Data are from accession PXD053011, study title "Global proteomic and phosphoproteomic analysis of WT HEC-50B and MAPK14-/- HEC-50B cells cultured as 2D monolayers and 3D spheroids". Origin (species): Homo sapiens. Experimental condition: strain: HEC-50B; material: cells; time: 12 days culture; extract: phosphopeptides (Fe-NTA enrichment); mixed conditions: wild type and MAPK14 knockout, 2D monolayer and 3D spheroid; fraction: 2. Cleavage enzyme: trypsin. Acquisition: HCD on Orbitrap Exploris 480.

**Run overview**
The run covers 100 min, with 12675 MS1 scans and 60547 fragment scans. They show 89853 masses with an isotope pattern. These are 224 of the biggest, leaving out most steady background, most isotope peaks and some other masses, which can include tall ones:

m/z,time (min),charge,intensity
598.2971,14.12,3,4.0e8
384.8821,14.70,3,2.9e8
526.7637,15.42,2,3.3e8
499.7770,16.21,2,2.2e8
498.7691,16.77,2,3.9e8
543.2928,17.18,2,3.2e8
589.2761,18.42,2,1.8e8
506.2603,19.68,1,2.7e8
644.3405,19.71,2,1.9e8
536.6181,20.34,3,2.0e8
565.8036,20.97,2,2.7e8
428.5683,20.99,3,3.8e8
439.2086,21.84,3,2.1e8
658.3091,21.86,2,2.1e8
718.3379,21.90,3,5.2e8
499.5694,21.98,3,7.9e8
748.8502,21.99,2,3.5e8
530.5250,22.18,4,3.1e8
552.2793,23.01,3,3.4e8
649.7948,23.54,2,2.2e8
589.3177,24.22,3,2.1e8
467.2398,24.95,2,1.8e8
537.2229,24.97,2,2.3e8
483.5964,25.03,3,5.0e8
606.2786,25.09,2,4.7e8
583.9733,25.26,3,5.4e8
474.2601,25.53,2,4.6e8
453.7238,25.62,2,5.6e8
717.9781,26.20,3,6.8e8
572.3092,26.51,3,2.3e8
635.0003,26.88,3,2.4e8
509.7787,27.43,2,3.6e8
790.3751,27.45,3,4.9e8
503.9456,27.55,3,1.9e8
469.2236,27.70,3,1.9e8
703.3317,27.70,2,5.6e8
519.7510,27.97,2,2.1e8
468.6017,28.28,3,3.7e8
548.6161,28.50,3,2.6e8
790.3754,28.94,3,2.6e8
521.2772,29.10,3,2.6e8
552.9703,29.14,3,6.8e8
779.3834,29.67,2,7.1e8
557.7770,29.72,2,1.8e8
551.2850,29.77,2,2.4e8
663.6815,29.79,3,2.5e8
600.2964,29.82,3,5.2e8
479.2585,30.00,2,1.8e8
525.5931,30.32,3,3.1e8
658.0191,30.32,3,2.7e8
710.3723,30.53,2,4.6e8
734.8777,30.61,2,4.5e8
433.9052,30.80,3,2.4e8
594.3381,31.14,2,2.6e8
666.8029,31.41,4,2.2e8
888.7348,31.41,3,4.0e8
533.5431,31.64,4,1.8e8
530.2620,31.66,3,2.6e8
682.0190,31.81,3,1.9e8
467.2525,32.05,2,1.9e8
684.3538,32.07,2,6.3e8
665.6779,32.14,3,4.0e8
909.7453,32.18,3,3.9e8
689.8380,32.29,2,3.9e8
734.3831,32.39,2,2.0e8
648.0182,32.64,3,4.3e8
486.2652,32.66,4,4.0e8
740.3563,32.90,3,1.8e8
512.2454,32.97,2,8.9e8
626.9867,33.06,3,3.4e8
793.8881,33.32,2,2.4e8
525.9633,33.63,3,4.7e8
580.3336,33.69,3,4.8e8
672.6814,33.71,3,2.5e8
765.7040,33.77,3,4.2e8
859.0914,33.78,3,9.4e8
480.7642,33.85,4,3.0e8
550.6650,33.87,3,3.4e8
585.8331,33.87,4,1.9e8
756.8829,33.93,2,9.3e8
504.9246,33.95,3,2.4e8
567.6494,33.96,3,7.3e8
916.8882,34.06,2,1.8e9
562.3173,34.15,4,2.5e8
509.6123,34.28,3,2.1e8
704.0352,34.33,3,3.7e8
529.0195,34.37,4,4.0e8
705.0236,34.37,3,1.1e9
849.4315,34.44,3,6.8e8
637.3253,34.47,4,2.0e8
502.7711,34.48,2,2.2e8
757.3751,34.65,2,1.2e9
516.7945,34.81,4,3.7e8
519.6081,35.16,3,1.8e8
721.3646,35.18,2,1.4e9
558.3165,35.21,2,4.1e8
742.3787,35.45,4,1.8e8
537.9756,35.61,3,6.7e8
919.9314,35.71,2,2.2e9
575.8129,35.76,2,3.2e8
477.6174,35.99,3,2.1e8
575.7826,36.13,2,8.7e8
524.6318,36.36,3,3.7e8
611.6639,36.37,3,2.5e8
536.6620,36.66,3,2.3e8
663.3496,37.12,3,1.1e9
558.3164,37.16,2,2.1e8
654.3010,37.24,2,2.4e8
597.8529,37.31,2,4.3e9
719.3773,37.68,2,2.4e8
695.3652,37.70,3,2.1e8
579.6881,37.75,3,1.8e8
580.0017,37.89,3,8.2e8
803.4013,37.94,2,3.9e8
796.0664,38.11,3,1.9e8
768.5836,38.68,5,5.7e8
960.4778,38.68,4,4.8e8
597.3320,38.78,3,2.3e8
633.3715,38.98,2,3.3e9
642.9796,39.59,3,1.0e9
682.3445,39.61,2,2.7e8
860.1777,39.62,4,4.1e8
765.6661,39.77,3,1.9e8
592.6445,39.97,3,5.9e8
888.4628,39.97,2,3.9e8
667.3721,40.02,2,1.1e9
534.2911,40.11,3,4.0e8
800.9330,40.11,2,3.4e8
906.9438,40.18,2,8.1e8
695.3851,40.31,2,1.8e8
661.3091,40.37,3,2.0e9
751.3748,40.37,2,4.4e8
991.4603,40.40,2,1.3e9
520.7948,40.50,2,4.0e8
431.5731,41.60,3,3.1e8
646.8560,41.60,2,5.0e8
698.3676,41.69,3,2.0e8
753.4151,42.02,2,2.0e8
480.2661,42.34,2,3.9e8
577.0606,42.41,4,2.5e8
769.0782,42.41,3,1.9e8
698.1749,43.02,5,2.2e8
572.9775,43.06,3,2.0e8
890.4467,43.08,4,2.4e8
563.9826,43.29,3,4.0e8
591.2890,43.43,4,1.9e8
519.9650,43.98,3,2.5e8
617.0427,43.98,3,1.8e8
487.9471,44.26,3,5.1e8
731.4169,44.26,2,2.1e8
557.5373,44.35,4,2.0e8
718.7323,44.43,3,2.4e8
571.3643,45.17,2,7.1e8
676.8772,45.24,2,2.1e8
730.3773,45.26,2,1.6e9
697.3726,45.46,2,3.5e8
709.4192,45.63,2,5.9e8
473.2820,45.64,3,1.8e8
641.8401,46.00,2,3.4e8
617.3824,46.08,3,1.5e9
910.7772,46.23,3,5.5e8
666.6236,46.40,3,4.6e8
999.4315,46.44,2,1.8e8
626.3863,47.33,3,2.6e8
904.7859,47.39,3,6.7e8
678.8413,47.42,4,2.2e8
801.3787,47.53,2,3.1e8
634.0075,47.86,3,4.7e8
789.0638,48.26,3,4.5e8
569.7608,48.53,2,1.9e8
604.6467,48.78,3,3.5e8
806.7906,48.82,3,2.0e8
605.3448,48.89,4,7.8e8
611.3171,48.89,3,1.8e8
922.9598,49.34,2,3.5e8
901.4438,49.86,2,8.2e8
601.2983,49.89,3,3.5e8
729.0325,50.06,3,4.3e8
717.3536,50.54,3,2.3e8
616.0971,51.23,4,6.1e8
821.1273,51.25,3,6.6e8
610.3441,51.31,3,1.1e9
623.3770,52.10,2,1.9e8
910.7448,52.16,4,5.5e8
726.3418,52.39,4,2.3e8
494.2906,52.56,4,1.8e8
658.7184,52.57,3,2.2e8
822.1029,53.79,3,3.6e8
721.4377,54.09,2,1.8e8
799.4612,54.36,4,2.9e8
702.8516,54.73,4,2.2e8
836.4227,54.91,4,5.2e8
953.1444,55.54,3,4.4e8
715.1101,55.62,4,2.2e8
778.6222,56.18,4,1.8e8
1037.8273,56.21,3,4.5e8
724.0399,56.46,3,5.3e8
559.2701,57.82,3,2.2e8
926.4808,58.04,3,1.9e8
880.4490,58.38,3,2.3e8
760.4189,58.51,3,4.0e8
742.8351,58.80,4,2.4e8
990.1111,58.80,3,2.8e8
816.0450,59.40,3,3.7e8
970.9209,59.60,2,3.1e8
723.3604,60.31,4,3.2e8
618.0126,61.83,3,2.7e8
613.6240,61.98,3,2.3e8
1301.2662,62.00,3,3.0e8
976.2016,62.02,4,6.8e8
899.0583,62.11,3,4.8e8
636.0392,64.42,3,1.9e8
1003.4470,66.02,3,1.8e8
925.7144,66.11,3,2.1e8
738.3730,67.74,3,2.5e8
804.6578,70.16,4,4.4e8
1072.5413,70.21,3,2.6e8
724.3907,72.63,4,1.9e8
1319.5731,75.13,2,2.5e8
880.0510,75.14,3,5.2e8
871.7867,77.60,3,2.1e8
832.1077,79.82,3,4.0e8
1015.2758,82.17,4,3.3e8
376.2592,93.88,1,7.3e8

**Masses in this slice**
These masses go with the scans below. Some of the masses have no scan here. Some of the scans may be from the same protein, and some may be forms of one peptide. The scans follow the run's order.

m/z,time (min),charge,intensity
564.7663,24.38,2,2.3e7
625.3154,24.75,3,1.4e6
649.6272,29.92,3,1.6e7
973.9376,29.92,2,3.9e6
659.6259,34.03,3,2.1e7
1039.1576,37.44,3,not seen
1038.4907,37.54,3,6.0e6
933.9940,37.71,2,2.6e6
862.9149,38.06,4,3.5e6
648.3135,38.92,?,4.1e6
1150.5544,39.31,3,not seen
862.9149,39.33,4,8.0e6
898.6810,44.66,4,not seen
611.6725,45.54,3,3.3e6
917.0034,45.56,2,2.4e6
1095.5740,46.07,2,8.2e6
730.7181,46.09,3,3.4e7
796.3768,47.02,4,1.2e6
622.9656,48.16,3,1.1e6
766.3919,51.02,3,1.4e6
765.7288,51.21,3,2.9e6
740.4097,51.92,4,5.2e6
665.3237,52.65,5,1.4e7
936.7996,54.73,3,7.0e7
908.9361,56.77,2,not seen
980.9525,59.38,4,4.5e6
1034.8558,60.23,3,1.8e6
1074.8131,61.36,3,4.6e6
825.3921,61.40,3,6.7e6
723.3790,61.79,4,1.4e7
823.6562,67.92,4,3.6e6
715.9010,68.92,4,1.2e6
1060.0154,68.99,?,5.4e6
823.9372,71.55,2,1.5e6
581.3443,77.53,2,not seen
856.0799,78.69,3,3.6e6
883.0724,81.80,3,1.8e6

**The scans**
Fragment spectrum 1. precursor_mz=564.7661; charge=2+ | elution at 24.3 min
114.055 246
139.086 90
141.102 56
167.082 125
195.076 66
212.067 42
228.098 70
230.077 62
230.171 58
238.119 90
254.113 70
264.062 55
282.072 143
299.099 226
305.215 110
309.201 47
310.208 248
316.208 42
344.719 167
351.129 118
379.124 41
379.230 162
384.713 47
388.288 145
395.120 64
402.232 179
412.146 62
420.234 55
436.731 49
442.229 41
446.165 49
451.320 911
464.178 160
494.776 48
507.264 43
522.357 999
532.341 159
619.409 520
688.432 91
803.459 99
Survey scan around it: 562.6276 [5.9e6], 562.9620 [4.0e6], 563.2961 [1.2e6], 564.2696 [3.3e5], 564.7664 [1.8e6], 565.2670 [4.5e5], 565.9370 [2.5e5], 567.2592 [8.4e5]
ID: [Acetyl]-ANDS[Phospho]PAK[TMTpro] 0.99
Peaks accounted for: 451.32 = y1; 522.36 = y2; 619.41 = y3; 114.06 = b1; 228.10 = b2; 688.43 = y4-H3PO4; 344.72 = y4-H3PO4++; 803.46 = y5-H3PO4; 402.23 = y5-H3PO4++; 412.15 = b4-H3PO4; 230.08 = internal-ND; 305.22 = whole tag

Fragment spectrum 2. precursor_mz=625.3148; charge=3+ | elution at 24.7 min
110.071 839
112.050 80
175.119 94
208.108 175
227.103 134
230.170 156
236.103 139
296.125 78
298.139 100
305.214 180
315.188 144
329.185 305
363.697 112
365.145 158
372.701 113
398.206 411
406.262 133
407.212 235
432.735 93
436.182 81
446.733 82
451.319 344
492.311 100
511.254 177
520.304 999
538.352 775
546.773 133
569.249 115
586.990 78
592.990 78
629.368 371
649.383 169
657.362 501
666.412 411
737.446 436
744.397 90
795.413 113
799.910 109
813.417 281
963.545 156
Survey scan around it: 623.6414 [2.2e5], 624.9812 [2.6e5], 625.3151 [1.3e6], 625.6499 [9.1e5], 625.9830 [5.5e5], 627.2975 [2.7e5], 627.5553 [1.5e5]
ID: [TMTpro]-TNHSS[Phospho]PEAQSK[TMTpro] 0.98
Peaks accounted for: 451.32 = y1; 538.35 = y2; 666.41 = y3; 737.45 = y4; 963.55 = y6; 406.26 = b1; 520.30 = b2; 657.36 = b3; 329.19 = b3++; 744.40 = b4; 372.70 = b4++; 569.25 = b7++; 649.38 = y3-NH3; 363.70 = b4-H2O++; 813.42 = b5-H3PO4; 407.21 = b5-H3PO4++; 492.31 = a2; 629.37 = a3; 227.10 = internal-PE; 298.14 = internal-PEA; 110.07 = H immonium; 305.21 = whole tag

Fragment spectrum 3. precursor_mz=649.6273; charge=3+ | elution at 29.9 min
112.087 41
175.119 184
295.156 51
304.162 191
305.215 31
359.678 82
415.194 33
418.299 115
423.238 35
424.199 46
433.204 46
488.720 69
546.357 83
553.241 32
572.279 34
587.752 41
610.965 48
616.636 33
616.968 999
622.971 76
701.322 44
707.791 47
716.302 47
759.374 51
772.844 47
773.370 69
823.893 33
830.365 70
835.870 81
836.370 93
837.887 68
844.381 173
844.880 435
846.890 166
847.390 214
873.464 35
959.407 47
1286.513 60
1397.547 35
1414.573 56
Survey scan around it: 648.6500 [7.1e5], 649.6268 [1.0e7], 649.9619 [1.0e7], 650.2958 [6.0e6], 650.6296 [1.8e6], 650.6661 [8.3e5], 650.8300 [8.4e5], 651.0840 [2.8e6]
ID: [TMTpro]-LQES[Phospho]EEEEREER 0.99
Peaks accounted for: 175.12 = y1; 304.16 = y2; 433.20 = y3; 295.16 = y4++; 359.68 = y5++; 847.39 = y6; 424.20 = y6++; 488.72 = y7++; 553.24 = y8++; 418.30 = b1; 546.36 = b2; 415.19 = y3-H2O; 572.28 = y4-NH3; 701.32 = y5-NH3; 830.37 = y6-NH3; 959.41 = y7-NH3; 587.75 = y9-H3PO4++; 716.30 = y11-H3PO4++; 873.46 = b5-H3PO4; 773.37 = b10-H3PO4++; 837.89 = b11-H3PO4++; 616.97 = precursor-H3PO4+++; 112.09 = R-NH3 immonium; 305.22 = whole tag

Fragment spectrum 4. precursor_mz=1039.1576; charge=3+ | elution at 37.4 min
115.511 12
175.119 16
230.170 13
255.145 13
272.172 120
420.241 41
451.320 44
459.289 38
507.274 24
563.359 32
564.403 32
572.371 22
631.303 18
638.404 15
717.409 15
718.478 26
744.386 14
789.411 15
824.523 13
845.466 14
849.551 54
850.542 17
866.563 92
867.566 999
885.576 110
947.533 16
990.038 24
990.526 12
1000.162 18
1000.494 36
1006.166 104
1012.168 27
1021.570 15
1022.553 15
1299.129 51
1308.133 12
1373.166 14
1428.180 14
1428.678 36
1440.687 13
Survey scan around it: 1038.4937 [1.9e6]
ID: [TMTpro]-DSPLQGS[Phospho]GQQNSQAGQRNSTSSIEPR with an M+2 precursor 0.30; or [TMTpro]-DSPLQGSGQQNSQAGQRNS[Phospho]TSSIEPR with an M+2 precursor 0.25; or [TMTpro]-DSPLQGSGQQNS[Phospho]QAGQRNSTSSIEPR with an M+2 precursor 0.15; or none of these 0.30
Same sequence; the site is what is uncertain.
Peaks accounted for under the best match: 175.12 = y1; 272.17 = y2; 789.41 = y7; 420.24 = b1; 507.27 = b2; 717.41 = b4; 845.47 = b5; 255.15 = y2-NH3; 1308.13 = b23-H3PO4++

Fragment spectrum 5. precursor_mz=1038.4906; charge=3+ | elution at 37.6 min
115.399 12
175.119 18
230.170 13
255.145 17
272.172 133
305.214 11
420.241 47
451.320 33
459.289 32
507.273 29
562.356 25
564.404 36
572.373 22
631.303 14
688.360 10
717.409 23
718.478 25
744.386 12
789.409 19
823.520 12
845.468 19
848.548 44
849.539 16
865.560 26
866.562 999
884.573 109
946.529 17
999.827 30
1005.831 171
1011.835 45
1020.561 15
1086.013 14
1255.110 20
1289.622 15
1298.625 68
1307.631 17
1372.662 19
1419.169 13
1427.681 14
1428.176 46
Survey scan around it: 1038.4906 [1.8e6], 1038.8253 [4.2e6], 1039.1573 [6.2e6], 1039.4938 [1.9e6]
ID: [TMTpro]-DSPLQGS[Phospho]GQQNSQAGQRNSTSSIEPR 0.40; or [TMTpro]-DSPLQGSGQQNSQAGQRNS[Phospho]TSSIEPR 0.25; or [TMTpro]-DSPLQGSGQQNS[Phospho]QAGQRNSTSSIEPR 0.20
Same sequence; the site is what is uncertain.
Peaks accounted for under the best match: 175.12 = y1; 272.17 = y2; 688.36 = y6; 789.41 = y7; 420.24 = b1; 507.27 = b2; 717.41 = b4; 845.47 = b5; 255.15 = y2-NH3; 1086.01 = y21-H3PO4++; 1255.11 = y24-H3PO4++; 1298.63 = y25-H3PO4++; 1372.66 = b24-H3PO4++; 1005.83 = precursor-H3PO4+++; 305.21 = whole tag

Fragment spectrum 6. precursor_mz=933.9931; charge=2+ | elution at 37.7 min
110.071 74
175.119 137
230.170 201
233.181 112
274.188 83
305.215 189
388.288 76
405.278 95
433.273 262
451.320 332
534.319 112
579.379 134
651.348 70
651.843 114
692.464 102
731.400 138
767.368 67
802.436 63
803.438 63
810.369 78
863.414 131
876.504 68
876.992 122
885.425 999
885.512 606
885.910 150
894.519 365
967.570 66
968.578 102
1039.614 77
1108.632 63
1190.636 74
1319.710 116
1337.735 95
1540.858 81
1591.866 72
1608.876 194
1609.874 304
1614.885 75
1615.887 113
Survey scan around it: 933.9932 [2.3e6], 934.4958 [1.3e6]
ID: [TMTpro]-QTQS[Phospho]ASSTLQK[TMTpro] 0.95
Peaks accounted for: 451.32 = y1; 579.38 = y2; 692.46 = y3; 967.57 = y6; 433.27 = b1; 534.32 = b2; 731.40 = b4-H3PO4; 802.44 = b5-H3PO4; 1190.64 = b9-H3PO4; 405.28 = a1; 305.22 = whole tag; 803.44 = b5-H3PO4 isotope

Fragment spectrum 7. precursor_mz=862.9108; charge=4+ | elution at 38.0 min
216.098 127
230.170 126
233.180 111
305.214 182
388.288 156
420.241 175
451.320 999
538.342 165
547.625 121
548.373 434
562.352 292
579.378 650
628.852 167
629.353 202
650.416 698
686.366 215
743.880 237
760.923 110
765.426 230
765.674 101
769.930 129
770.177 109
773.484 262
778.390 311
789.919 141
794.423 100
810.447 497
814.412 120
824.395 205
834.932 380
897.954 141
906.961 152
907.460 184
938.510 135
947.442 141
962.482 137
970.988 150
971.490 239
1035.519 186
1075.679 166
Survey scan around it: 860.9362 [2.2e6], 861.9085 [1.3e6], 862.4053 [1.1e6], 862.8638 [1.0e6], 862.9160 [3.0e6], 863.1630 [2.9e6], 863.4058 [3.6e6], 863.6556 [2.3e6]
ID: [TMTpro]-DTTSDK[TMTpro]DDS[Phospho]LGSQQTNEQC[Carbamidomethyl]AQK[TMTpro] 0.90; or [TMTpro]-DTTSDK[TMTpro]DDSLGS[Phospho]QQTNEQC[Carbamidomethyl]AQK[TMTpro] 0.10
Same sequence; the site is what is uncertain.
Peaks accounted for under the best match: 451.32 = y1; 579.38 = y2; 650.42 = y3; 810.45 = y4; 938.51 = y5; 420.24 = b1; 824.40 = b5; 628.85 = b6++; 686.37 = b7++; 743.88 = b8++; 562.35 = y2-NH3; 778.39 = b9-H3PO4++; 834.93 = b10-H3PO4++; 906.96 = b12-H3PO4++; 947.44 = b12-NH3++; 970.99 = b13-H3PO4++; 216.10 = internal-SQ; 305.21 = whole tag; 629.35 = b6++ isotope; 907.46 = b12-H3PO4++ isotope; 971.49 = b13-H3PO4++ isotope

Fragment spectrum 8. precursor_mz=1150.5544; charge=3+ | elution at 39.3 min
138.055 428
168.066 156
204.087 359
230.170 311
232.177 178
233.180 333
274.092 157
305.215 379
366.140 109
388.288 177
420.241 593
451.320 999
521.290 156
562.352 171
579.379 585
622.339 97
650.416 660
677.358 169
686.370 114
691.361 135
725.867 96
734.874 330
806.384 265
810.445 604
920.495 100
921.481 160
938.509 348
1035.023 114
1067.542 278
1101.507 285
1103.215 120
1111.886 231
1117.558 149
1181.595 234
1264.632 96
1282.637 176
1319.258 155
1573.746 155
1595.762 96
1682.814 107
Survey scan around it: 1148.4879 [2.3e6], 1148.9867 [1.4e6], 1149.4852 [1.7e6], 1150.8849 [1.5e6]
ID: [TMTpro]-DTTS[Phospho]DK[TMTpro]DDSLGSQQTNEQC[Carbamidomethyl]AQK[TMTpro] with an M+1 precursor 0.95
Peaks accounted for: 451.32 = y1; 579.38 = y2; 650.42 = y3; 810.45 = y4; 938.51 = y5; 1067.54 = y6; 1181.60 = y7; 1282.64 = y8; 1682.81 = y12; 420.24 = b1; 521.29 = b2; 622.34 = b3; 562.35 = y2-NH3; 921.48 = y5-NH3; 1264.63 = y8-H2O; 691.36 = b4-H3PO4; 806.38 = b5-H3PO4; 677.36 = b7-H3PO4++; 734.87 = b8-H3PO4++; 1035.02 = b14-H3PO4++; 1117.56 = precursor-H3PO4+++; 305.22 = whole tag

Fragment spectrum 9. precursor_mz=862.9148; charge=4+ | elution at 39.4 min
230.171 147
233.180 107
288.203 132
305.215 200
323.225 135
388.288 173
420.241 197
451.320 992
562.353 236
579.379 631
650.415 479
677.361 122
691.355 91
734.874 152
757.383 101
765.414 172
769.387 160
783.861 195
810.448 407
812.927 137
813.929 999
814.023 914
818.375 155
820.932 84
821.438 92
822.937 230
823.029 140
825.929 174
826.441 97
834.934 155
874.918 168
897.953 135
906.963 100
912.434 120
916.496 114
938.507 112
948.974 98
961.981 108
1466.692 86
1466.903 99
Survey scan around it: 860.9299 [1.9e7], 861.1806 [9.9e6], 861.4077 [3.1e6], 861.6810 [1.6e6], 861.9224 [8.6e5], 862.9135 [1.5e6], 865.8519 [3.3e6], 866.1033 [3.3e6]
ID: [TMTpro]-DTTS[Phospho]DK[TMTpro]DDSLGSQQTNEQC[Carbamidomethyl]AQK[TMTpro] 0.35; or [TMTpro]-DTT[Phospho]SDK[TMTpro]DDSLGSQQTNEQC[Carbamidomethyl]AQK[TMTpro] 0.30; or [TMTpro]-DT[Phospho]TSDK[TMTpro]DDSLGSQQTNEQC[Carbamidomethyl]AQK[TMTpro] 0.30
Same sequence; the site is what is uncertain.
Peaks accounted for under the best match: 451.32 = y1; 579.38 = y2; 650.42 = y3; 810.45 = y4; 938.51 = y5; 420.24 = b1; 783.86 = b8++; 912.43 = b11++; 562.35 = y2-NH3; 691.36 = b4-H3PO4; 677.36 = b7-H3PO4++; 734.87 = b8-H3PO4++; 818.38 = b9-H2O++; 834.93 = b10-H3PO4++; 874.92 = b10-H2O++; 906.96 = b12-H3PO4++; 305.22 = whole tag

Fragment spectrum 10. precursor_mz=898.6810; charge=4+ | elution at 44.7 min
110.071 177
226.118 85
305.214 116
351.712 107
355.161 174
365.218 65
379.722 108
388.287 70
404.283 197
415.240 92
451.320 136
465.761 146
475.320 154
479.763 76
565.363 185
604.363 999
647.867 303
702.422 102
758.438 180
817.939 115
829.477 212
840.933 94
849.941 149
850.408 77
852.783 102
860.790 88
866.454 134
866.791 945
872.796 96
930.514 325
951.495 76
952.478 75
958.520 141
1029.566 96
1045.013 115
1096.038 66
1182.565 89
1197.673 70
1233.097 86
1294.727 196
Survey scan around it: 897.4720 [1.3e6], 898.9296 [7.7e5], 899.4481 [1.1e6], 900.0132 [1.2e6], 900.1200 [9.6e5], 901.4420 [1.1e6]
ID: [TMTpro]-VAEPGAEATSSTGEES[Phospho]GSEHPPAVPMHNK[TMTpro] 0.35; or [TMTpro]-VAEPGAEATSSTGEESGS[Phospho]EHPPAVPMHNK[TMTpro] 0.35; or [TMTpro]-VAEPGAEATS[Phospho]STGEESGSEHPPAVPMHNK[TMTpro] 0.10; or [TMTpro]-VAEPGAEATSS[Phospho]TGEESGSEHPPAVPMHNK[TMTpro] 0.10
Same sequence; the site is what is uncertain.
Peaks accounted for under the best match: 451.32 = y1; 565.36 = y2; 702.42 = y3; 351.71 = y3++; 930.51 = y5; 465.76 = y5++; 1197.67 = y8; 1294.73 = y9; 647.87 = y9++; 404.28 = b1; 475.32 = b2; 604.36 = b3; 758.44 = b5; 829.48 = b6; 958.52 = b7; 1045.01 = y17-H3PO4++; 1182.57 = y20-H3PO4++; 226.12 = internal-PGA; 355.16 = internal-AEPG; 365.22 = internal-PPAV; 110.07 = H immonium; 305.21 = whole tag

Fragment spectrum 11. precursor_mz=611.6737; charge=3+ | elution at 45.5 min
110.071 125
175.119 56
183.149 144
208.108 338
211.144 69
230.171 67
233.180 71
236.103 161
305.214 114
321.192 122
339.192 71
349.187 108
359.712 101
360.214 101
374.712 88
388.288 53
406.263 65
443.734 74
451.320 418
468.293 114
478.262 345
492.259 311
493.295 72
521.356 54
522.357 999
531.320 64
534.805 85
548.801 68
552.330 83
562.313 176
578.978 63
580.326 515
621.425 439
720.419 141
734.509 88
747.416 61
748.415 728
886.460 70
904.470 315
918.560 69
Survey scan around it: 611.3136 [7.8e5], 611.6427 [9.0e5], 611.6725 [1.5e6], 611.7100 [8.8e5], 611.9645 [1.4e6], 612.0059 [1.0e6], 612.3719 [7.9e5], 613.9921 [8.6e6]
ID: [TMTpro]-TSSPASS[Phospho]PLVAK[TMTpro] 0.90; or [TMTpro]-TSSPAS[Phospho]SPLVAK[TMTpro] 0.10
Same sequence; the site is what is uncertain.
Peaks accounted for under the best match: 451.32 = y1; 522.36 = y2; 621.43 = y3; 734.51 = y4; 406.26 = b1; 493.30 = b2; 580.33 = b3; 748.42 = b5; 562.31 = b3-H2O; 904.47 = b7-H3PO4; 552.33 = a3; 720.42 = a5; 183.15 = internal-PL-CO; 211.14 = internal-PL; 305.21 = whole tag

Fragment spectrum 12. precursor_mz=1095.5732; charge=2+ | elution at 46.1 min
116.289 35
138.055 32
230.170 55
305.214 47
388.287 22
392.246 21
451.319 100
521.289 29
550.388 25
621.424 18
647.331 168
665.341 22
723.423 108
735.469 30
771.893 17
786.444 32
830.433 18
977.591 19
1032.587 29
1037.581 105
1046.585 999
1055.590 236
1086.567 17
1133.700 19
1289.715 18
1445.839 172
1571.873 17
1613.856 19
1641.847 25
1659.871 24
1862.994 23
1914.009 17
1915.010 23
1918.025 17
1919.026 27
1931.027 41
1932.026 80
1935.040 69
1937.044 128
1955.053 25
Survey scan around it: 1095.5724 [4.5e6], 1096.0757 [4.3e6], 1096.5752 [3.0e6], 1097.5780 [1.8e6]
ID: [TMTpro]-SEGS[Phospho]PSQRLENAVK[TMTpro] 0.99
Peaks accounted for: 451.32 = y1; 550.39 = y2; 621.42 = y3; 735.47 = y4; 977.59 = y6; 1133.70 = y7; 1445.84 = y10; 723.42 = y10++; 392.25 = b1; 521.29 = b2; 1571.87 = y12-H3PO4; 786.44 = y12-H3PO4++; 647.33 = b4-H3PO4; 771.89 = b12-H3PO4++; 1641.85 = b13-H3PO4; 1046.59 = precursor-H3PO4++; 1086.57 = precursor-H2O++; 305.21 = whole tag

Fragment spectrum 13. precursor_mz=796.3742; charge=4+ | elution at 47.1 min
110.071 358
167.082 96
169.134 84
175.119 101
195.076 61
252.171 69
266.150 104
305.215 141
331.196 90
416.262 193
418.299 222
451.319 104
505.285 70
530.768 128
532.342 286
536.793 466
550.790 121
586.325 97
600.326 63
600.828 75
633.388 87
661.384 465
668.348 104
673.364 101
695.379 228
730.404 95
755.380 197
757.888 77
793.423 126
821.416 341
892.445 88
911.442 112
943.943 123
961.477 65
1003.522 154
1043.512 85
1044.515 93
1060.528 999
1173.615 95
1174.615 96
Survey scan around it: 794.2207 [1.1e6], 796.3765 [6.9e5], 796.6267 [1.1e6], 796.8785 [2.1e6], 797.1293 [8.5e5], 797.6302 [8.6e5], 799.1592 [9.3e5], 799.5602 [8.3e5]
ID: [TMTpro]-LNEC[Carbamidomethyl]IS[Phospho]PVANEM[Oxidation]NHLPAHSHDLQR 0.99
Peaks accounted for: 175.12 = y1; 416.26 = y3; 266.15 = y4++; 668.35 = y5; 755.38 = y6; 892.45 = y7; 1060.53 = y9; 530.77 = y9++; 1173.62 = y10; 418.30 = b1; 532.34 = b2; 661.38 = b3; 821.42 = b4; 1003.52 = b6-H3PO4; 633.39 = a3; 793.42 = a4; 110.07 = H immonium; 305.22 = whole tag; 1174.62 = y10 isotope

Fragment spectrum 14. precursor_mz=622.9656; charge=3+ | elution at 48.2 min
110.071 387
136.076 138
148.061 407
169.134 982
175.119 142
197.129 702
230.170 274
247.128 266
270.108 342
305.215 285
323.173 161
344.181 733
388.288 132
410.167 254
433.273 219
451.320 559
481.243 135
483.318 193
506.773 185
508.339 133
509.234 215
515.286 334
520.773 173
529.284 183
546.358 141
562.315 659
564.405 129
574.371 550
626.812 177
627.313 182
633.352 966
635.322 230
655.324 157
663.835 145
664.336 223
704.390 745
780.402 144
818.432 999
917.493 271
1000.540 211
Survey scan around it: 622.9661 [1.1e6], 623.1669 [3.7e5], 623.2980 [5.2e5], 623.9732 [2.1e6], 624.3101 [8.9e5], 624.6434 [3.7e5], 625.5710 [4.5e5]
ID: [TMTpro]-GAEAANVT[Phospho]GPDGVPVE 0.99
Peaks accounted for: 148.06 = y1; 247.13 = y2; 344.18 = y3; 433.27 = b2; 562.32 = b3; 633.35 = b4; 704.39 = b5; 818.43 = b6; 917.49 = b7; 1000.54 = b8-H3PO4; 169.13 = internal-VP-CO; 197.13 = internal-VP; 270.11 = internal-GPD; 305.22 = whole tag

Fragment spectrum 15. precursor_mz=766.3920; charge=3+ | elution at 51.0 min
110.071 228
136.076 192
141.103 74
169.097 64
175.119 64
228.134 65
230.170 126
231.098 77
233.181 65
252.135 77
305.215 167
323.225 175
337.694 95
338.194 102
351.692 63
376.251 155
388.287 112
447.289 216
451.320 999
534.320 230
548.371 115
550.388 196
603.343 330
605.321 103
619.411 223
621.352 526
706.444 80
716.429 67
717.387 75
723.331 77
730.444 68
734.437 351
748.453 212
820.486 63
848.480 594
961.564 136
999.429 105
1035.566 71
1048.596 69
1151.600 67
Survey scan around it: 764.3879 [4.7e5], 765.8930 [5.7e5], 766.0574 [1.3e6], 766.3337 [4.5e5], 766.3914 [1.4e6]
ID: [TMTpro]-AASSLNLSN[Deamidated]GETES[Phospho]VK[TMTpro] with an M+1 precursor 0.90
Peaks accounted for: 451.32 = y1; 550.39 = y2; 717.39 = y3; 376.25 = b1; 447.29 = b2; 534.32 = b3; 621.35 = b4; 734.44 = b5; 848.48 = b6; 961.56 = b7; 1048.60 = b8; 619.41 = y3-H3PO4; 748.45 = y4-H3PO4; 1035.57 = y7-H3PO4; 603.34 = b4-H2O; 716.43 = b5-H2O; 706.44 = a5; 820.49 = a6; 228.13 = internal-LN; 231.10 = internal-ET; 305.22 = whole tag

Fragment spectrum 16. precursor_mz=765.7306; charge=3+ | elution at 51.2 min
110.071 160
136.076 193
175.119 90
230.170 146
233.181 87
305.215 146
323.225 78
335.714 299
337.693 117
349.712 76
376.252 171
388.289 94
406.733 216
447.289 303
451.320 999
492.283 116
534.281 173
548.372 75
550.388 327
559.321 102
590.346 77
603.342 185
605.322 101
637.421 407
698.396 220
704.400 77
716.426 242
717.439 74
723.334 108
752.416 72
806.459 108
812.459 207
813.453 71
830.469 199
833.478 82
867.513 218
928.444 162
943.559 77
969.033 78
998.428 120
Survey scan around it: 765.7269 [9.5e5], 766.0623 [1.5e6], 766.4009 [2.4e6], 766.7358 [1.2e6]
ID: [TMTpro]-AASS[Phospho]LNLSNGETESVK[TMTpro] 0.65; or [TMTpro]-AAS[Phospho]SLNLSNGETESVK[TMTpro] 0.35
Same sequence; the site is what is uncertain.
Peaks accounted for under the best match: 451.32 = y1; 550.39 = y2; 637.42 = y3; 867.51 = y5; 376.25 = b1; 447.29 = b2; 928.44 = b6; 603.34 = b4-H3PO4; 716.43 = b5-H3PO4; 830.47 = b6-H3PO4; 943.56 = b7-H3PO4; 305.22 = whole tag

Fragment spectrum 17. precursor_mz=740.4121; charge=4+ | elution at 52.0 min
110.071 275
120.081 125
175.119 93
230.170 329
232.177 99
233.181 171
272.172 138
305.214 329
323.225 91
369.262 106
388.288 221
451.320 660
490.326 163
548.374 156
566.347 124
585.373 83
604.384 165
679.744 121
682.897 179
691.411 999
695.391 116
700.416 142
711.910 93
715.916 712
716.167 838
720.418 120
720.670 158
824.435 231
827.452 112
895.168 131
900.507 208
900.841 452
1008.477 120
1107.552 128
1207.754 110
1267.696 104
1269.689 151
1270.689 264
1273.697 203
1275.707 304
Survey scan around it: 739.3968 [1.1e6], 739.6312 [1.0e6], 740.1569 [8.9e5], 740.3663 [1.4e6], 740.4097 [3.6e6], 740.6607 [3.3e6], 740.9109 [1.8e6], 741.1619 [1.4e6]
ID: [TMTpro]-K[TMTpro]IEIDNK[TMTpro]VS[Phospho]DEEDK[TMTpro] 0.99
Peaks accounted for: 451.32 = y1; 566.35 = y2; 695.39 = y3; 824.44 = y4; 369.26 = b1++; 490.33 = b3++; 1207.75 = b5; 604.38 = b5++; 585.37 = b7+++; 1008.48 = y6-H3PO4; 1107.55 = y7-H3PO4; 827.45 = y9-H3PO4++; 715.92 = precursor-H3PO4++++; 305.21 = whole tag; 716.17 = precursor-H3PO4++++ isotope

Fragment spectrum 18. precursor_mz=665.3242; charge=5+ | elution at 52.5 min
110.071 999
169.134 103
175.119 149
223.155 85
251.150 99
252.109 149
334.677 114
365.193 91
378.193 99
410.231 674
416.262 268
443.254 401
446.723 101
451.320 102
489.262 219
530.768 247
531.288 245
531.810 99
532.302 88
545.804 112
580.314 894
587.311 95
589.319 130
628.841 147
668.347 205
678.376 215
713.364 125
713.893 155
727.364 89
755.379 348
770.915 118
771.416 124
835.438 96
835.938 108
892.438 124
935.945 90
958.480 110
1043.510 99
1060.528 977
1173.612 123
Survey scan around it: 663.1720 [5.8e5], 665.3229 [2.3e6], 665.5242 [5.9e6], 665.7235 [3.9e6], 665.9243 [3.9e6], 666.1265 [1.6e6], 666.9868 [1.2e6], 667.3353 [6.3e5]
Against scan 13, the neutral mass is about 140.12 Da heavier. The peaks in common include scan 13's y1, y3, y5, y6, y7, y9, y9++ and y10.
ID: [TMTpro]-RLNEC[Carbamidomethyl]IS[Phospho]PVANEMNHLPAHSHDLQR 0.99
Peaks accounted for: 175.12 = y1; 416.26 = y3; 531.29 = y4; 668.35 = y5; 334.68 = y5++; 755.38 = y6; 378.19 = y6++; 892.44 = y7; 446.72 = y7++; 1060.53 = y9; 530.77 = y9++; 1173.61 = y10; 587.31 = y10++; 489.26 = b5++; 545.80 = b6++; 727.36 = b9++; 1043.51 = y9-NH3; 580.31 = b7-H3PO4++; 628.84 = b8-H3PO4++; 678.38 = b9-H3PO4++; 713.89 = b10-H3PO4++; 770.92 = b11-H3PO4++; 835.44 = b12-H3PO4++; 223.16 = internal-HL-CO; 251.15 = internal-HL; 252.11 = internal-NH; 365.19 = internal-NHL; 110.07 = H immonium; 771.42 = b11-H3PO4++ isotope; 835.94 = b12-H3PO4++ isotope

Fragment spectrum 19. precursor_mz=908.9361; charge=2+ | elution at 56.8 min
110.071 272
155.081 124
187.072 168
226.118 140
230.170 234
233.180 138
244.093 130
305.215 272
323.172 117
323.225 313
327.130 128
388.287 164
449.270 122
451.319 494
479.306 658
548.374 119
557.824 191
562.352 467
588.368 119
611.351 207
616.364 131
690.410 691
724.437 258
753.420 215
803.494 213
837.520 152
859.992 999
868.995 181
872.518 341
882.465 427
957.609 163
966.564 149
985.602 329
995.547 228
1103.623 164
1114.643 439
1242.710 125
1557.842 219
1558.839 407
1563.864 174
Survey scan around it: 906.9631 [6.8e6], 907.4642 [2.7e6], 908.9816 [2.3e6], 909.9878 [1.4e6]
ID: [TMTpro]-SGLQLS[Phospho]LEQGTGEN 0.99
Peaks accounted for: 449.27 = b2; 562.35 = b3; 690.41 = b4; 803.49 = b5; 244.09 = y2-H2O; 872.52 = b6-H3PO4; 985.60 = b7-H3PO4; 1114.64 = b8-H3PO4; 1242.71 = b9-H3PO4; 305.22 = whole tag

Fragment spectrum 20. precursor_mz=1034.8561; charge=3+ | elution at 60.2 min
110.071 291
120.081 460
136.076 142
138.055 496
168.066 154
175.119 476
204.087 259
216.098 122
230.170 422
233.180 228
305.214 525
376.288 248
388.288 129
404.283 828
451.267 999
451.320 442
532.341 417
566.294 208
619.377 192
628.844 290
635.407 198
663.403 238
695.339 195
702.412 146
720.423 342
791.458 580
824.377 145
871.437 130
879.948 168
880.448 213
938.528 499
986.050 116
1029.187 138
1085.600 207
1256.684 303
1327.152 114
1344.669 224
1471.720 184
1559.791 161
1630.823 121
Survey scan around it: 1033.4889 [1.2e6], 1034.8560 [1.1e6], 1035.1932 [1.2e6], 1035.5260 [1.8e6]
ID: [TMTpro]-VQSTAFFSGDQASTDK[TMTpro]EEDYIR 0.99
Peaks accounted for: 175.12 = y1; 451.27 = y3; 566.29 = y4; 695.34 = y5; 824.38 = y6; 1256.68 = y7; 628.84 = y7++; 1559.79 = y10; 879.95 = y12++; 404.28 = b1; 532.34 = b2; 619.38 = b3; 720.42 = b4; 791.46 = b5; 938.53 = b6; 1085.60 = b7; 1344.67 = b10; 871.44 = y12-NH3++; 702.41 = b4-H2O; 376.29 = a1; 1029.19 = precursor-NH3+++; 216.10 = internal-QS; 120.08 = F immonium; 136.08 = Y immonium; 305.21 = whole tag; 880.45 = y12++ isotope

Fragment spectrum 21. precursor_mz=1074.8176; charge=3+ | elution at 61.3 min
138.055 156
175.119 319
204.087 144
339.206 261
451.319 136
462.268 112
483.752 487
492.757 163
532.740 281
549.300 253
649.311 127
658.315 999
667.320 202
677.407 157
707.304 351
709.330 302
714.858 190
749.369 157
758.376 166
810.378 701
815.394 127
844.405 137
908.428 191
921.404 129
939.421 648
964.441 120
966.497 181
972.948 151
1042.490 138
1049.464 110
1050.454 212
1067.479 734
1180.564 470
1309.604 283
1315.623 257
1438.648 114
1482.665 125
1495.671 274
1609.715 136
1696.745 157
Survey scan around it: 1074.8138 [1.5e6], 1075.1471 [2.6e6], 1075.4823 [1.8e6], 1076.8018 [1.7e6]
ID: [TMTpro]-RFS[Phospho]SSDFSDLSNGEELQETC[Carbamidomethyl]SSSLR 0.90
Peaks accounted for: 175.12 = y1; 462.27 = y4; 549.30 = y5; 709.33 = y6; 810.38 = y7; 939.42 = y8; 1067.48 = y9; 1180.56 = y10; 1309.60 = y11; 1438.65 = y12; 1495.67 = y13; 1609.72 = y14; 1696.75 = y15; 532.74 = b6++; 707.30 = b9++; 921.40 = y8-H2O; 1049.46 = y9-H2O; 1050.45 = y9-NH3; 677.41 = b3-H3PO4; 339.21 = b3-H3PO4++; 844.41 = b4-H2O; 966.50 = b6-H3PO4; 483.75 = b6-H3PO4++; 1315.62 = b9-H3PO4; 658.32 = b9-H3PO4++; 714.86 = b10-H3PO4++; 758.38 = b11-H3PO4++; 815.39 = b12-H3PO4++; 908.43 = b14-H3PO4++; 972.95 = b15-H3PO4++

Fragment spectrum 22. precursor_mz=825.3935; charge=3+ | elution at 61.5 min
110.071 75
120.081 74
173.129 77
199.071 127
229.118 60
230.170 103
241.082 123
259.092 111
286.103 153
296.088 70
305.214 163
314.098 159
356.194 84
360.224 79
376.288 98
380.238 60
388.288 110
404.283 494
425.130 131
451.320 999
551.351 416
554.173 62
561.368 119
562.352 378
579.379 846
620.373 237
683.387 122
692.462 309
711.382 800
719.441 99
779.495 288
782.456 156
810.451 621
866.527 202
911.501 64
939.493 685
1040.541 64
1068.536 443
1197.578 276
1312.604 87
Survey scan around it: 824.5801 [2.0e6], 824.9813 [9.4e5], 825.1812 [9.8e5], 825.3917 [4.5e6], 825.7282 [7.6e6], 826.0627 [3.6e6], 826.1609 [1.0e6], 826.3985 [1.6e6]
ID: [TMTpro]-VFC[Carbamidomethyl]VEEEDS[Phospho]ESSLQK[TMTpro] 0.95
Peaks accounted for: 451.32 = y1; 579.38 = y2; 692.46 = y3; 779.50 = y4; 866.53 = y5; 404.28 = b1; 551.35 = b2; 711.38 = b3; 810.45 = b4; 939.49 = b5; 1068.54 = b6; 1197.58 = b7; 1312.60 = b8; 561.37 = y2-H2O; 562.35 = y2-NH3; 376.29 = a1; 683.39 = a3; 782.46 = a4; 911.50 = a5; 1040.54 = a6; 229.12 = internal-VE; 241.08 = internal-EE-H2O; 259.09 = internal-EE; 120.08 = F immonium; 305.21 = whole tag

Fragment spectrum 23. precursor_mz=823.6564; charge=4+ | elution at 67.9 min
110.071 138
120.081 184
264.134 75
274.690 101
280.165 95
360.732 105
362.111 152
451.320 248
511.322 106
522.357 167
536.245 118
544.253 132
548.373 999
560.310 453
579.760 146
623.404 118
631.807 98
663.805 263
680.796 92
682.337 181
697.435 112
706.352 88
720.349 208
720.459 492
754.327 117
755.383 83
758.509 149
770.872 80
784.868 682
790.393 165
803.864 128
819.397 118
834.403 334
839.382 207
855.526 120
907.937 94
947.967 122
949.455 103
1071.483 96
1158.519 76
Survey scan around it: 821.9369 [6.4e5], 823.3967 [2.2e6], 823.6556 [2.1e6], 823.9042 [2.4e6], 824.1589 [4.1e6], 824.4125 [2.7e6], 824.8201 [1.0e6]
ID: [TMTpro]-DFDHHDSPALEVFTEQPPS[Phospho]PLPK[TMTpro] 0.90
Peaks accounted for: 451.32 = y1; 548.37 = y2; 274.69 = y2++; 758.51 = y4; 560.31 = y7++; 682.34 = b3; 819.40 = b4; 1071.48 = b6; 536.25 = b6++; 1158.52 = b7; 579.76 = b7++; 663.81 = b9++; 720.35 = b10++; 784.87 = b11++; 834.40 = b12++; 907.94 = b13++; 511.32 = y7-H3PO4++; 949.46 = b14-H2O++; 362.11 = internal-PPS[Phospho]; 110.07 = H immonium; 120.08 = F immonium

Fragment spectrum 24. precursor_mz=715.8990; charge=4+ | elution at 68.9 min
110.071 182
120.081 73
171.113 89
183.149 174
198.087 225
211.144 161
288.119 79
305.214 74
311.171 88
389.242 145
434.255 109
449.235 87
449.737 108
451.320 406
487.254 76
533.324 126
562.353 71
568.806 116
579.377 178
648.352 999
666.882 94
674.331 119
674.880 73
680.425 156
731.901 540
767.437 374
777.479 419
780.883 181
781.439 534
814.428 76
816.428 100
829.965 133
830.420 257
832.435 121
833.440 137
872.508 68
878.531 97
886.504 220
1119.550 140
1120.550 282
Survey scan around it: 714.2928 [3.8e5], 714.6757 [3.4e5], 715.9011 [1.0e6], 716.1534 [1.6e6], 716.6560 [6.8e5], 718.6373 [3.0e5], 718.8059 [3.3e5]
ID: [TMTpro]-QVS[Phospho]YRTDIVGGVPIITPTQK[TMTpro] 0.70; or [TMTpro]-QVSYRT[Phospho]DIVGGVPIITPTQK[TMTpro] 0.30
Same sequence; the site is what is uncertain.
Peaks accounted for under the best match: 451.32 = y1; 579.38 = y2; 680.43 = y3; 777.48 = y4; 389.24 = y4++; 878.53 = y5; 1119.55 = b6; 674.33 = b8++; 780.88 = b11++; 830.42 = b12++; 562.35 = y2-NH3; 568.81 = b7-H3PO4++; 674.88 = b9-H3PO4++; 731.90 = b11-H3PO4++; 781.44 = b12-H3PO4++; 829.97 = b13-H3PO4++; 886.50 = b14-H3PO4++; 183.15 = internal-PI-CO; 211.14 = internal-PI; 311.17 = internal-GGVP; 305.21 = whole tag

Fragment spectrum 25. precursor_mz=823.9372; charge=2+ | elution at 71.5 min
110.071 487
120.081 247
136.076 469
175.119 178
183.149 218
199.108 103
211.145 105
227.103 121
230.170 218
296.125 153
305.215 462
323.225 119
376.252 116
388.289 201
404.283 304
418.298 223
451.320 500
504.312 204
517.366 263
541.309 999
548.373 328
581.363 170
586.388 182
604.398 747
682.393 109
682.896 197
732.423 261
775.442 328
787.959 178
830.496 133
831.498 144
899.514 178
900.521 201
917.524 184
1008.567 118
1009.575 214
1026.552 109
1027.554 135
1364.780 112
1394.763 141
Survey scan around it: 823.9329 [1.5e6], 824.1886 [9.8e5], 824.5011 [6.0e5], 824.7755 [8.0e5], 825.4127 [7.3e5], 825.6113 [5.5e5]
ID: no reliable match

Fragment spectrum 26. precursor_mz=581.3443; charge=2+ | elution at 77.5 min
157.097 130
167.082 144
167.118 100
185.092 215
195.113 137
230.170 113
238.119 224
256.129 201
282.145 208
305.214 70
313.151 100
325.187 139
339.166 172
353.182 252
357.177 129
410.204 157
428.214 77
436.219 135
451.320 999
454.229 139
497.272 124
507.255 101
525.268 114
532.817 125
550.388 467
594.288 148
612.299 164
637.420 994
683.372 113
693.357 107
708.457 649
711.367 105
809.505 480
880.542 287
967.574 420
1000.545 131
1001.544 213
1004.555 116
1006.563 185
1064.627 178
ID: unknown

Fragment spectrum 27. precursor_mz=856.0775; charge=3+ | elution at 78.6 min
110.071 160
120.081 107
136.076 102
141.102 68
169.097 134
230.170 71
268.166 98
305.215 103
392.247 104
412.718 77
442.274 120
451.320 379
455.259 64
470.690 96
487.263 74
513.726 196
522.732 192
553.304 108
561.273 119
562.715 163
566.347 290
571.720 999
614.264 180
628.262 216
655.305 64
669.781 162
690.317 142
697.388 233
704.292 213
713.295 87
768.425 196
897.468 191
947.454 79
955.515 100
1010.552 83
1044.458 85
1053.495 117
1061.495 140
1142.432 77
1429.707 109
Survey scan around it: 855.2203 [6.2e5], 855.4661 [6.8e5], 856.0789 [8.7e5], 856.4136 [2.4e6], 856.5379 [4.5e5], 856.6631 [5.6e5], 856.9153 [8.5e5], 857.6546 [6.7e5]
ID: [TMTpro]-HSS[Phospho]EDSDITSLIEAMDK[TMTpro] 0.55; or [TMTpro]-HS[Phospho]SEDSDITSLIEAMDK[TMTpro] 0.40
Same sequence; the site is what is uncertain.
Peaks accounted for under the best match: 451.32 = y1; 566.35 = y2; 697.39 = y3; 768.43 = y4; 897.47 = y5; 1010.55 = y6; 442.27 = b1; 470.69 = b5++; 1142.43 = b7; 571.72 = b7++; 628.26 = b8++; 1044.46 = b7-H3PO4; 522.73 = b7-H3PO4++; 562.72 = b7-H2O++; 669.78 = b9-H2O++; 713.30 = b10-H2O++; 110.07 = H immonium; 305.22 = whole tag

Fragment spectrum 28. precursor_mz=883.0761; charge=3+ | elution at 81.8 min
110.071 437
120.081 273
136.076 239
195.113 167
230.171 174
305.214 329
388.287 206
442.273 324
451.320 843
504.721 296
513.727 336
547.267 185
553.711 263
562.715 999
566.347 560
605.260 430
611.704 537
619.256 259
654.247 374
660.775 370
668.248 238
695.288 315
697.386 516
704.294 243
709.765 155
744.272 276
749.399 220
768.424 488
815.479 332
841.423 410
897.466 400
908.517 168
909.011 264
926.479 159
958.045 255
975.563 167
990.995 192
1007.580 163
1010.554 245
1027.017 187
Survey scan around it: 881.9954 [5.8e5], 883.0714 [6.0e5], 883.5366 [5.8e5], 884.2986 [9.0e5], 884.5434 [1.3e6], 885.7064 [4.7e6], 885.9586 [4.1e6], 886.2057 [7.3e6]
ID: [TMTpro]-HSS[Phospho]EDS[Phospho]DITSLIEAMDK[TMTpro] with an M+1 precursor 0.30; or [TMTpro]-HS[Phospho]SEDS[Phospho]DITSLIEAMDK[TMTpro] with an M+1 precursor 0.30; or [TMTpro]-HS[Phospho]S[Phospho]EDSDITSLIEAMDK[TMTpro] with an M+1 precursor 0.25
Same sequence; the site is what is uncertain.
Peaks accounted for under the best match: 451.32 = y1; 566.35 = y2; 697.39 = y3; 768.42 = y4; 897.47 = y5; 1010.55 = y6; 442.27 = b1; 611.70 = b7++; 668.25 = b8++; 562.72 = b7-H3PO4++; 619.26 = b8-H3PO4++; 709.77 = b9-H2O++; 110.07 = H immonium; 305.21 = whole tag

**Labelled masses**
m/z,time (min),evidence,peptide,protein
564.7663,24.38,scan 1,[Acetyl]-ANDS[Phospho]PAK[TMTpro],MAP4K4
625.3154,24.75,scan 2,[TMTpro]-TNHSS[Phospho]PEAQSK[TMTpro],MAP4K4
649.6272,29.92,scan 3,[TMTpro]-LQES[Phospho]EEEEREER,SP100
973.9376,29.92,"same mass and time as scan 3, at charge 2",[TMTpro]-LQES[Phospho]EEEEREER,SP100
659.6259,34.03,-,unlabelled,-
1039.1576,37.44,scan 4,[TMTpro]-DSPLQGS[Phospho]GQQNSQAGQRNSTSSIEPR with an M+2 precursor (only a guess),"a variant or close relative of MAP4K4, if the peptide is right"
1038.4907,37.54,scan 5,[TMTpro]-DSPLQGS[Phospho]GQQNSQAGQRNSTSSIEPR (site uncertain),a variant or close relative of MAP4K4
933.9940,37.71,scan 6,[TMTpro]-QTQS[Phospho]ASSTLQK[TMTpro],MAP4K4
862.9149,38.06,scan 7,[TMTpro]-DTTSDK[TMTpro]DDS[Phospho]LGSQQTNEQC[Carbamidomethyl]AQK[TMTpro] (site uncertain),SP100
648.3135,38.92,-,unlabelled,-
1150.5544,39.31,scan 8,[TMTpro]-DTTS[Phospho]DK[TMTpro]DDSLGSQQTNEQC[Carbamidomethyl]AQK[TMTpro] with an M+1 precursor,SP100
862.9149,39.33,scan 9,[TMTpro]-DTTS[Phospho]DK[TMTpro]DDSLGSQQTNEQC[Carbamidomethyl]AQK[TMTpro] (site uncertain),SP100
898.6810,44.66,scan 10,[TMTpro]-VAEPGAEATSSTGEES[Phospho]GSEHPPAVPMHNK[TMTpro] (site uncertain),RRP1B
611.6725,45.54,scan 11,[TMTpro]-TSSPASS[Phospho]PLVAK[TMTpro] (site uncertain),RRP1B
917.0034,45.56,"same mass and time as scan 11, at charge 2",[TMTpro]-TSSPASS[Phospho]PLVAK[TMTpro] (site uncertain),RRP1B
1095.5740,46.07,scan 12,[TMTpro]-SEGS[Phospho]PSQRLENAVK[TMTpro],MAP4K4
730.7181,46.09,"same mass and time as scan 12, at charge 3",[TMTpro]-SEGS[Phospho]PSQRLENAVK[TMTpro],MAP4K4
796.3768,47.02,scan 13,[TMTpro]-LNEC[Carbamidomethyl]IS[Phospho]PVANEM[Oxidation]NHLPAHSHDLQR,SP100
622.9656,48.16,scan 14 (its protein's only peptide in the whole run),[TMTpro]-GAEAANVT[Phospho]GPDGVPVE,YBX3 (rests on one peptide)
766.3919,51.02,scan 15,[TMTpro]-AASSLNLSN[Deamidated]GETES[Phospho]VK[TMTpro] with an M+1 precursor,MAP4K4
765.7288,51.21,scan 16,[TMTpro]-AASS[Phospho]LNLSNGETESVK[TMTpro] (site uncertain),MAP4K4
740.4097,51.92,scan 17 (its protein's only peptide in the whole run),[TMTpro]-K[TMTpro]IEIDNK[TMTpro]VS[Phospho]DEEDK[TMTpro],CENPC (rests on one peptide)
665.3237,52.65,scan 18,[TMTpro]-RLNEC[Carbamidomethyl]IS[Phospho]PVANEMNHLPAHSHDLQR,SP100
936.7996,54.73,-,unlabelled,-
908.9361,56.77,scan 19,[TMTpro]-SGLQLS[Phospho]LEQGTGEN,SP100
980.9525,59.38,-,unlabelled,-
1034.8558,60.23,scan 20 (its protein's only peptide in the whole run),[TMTpro]-VQSTAFFSGDQASTDK[TMTpro]EEDYIR,RNASEH2B (rests on one peptide)
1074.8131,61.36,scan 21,[TMTpro]-RFS[Phospho]SSDFSDLSNGEELQETC[Carbamidomethyl]SSSLR,SP100
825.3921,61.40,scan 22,[TMTpro]-VFC[Carbamidomethyl]VEEEDS[Phospho]ESSLQK[TMTpro],RRP1B
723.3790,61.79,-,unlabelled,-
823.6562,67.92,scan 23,[TMTpro]-DFDHHDSPALEVFTEQPPS[Phospho]PLPK[TMTpro],TMEM131
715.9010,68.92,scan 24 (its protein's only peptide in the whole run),[TMTpro]-QVS[Phospho]YRTDIVGGVPIITPTQK[TMTpro] (site uncertain),PLEKHA1 (or a close relative) (rests on one peptide)
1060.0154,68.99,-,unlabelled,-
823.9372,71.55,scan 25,unlabelled,-
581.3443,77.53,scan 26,unlabelled,-
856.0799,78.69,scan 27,[TMTpro]-HSS[Phospho]EDSDITSLIEAMDK[TMTpro] (site uncertain),TMEM131
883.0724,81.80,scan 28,[TMTpro]-HSS[Phospho]EDS[Phospho]DITSLIEAMDK[TMTpro] with an M+1 precursor (site uncertain),TMEM131

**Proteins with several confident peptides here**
- Scans 1, 2, 5, 6, 12, 15 and 16: 6 peptides of Mitogen-activated protein kinase kinase kinase kinase 4 (MAP4K4, O95819) or of its close relatives. Scan 4 may belong here too.
- Scans 3, 7, 8, 9, 13, 18, 19 and 21: 6 peptides of Nuclear autoantigen Sp-100 (SP100, P23497). These scans cover residues 12-36, 154-179, 220-241 and 449-473 of its 879 residues.
- Scans 10, 11 and 22: 3 peptides of Ribosomal RNA processing protein 1 homolog B (RRP1B, Q14684). These scans cover residues 384-398, 443-471 and 730-741 of its 758 residues.
- Scans 23, 27 and 28: 2 peptides of Transmembrane protein 131 (TMEM131, Q92545). These scans cover residues 1340-1379 of its 1883 residues.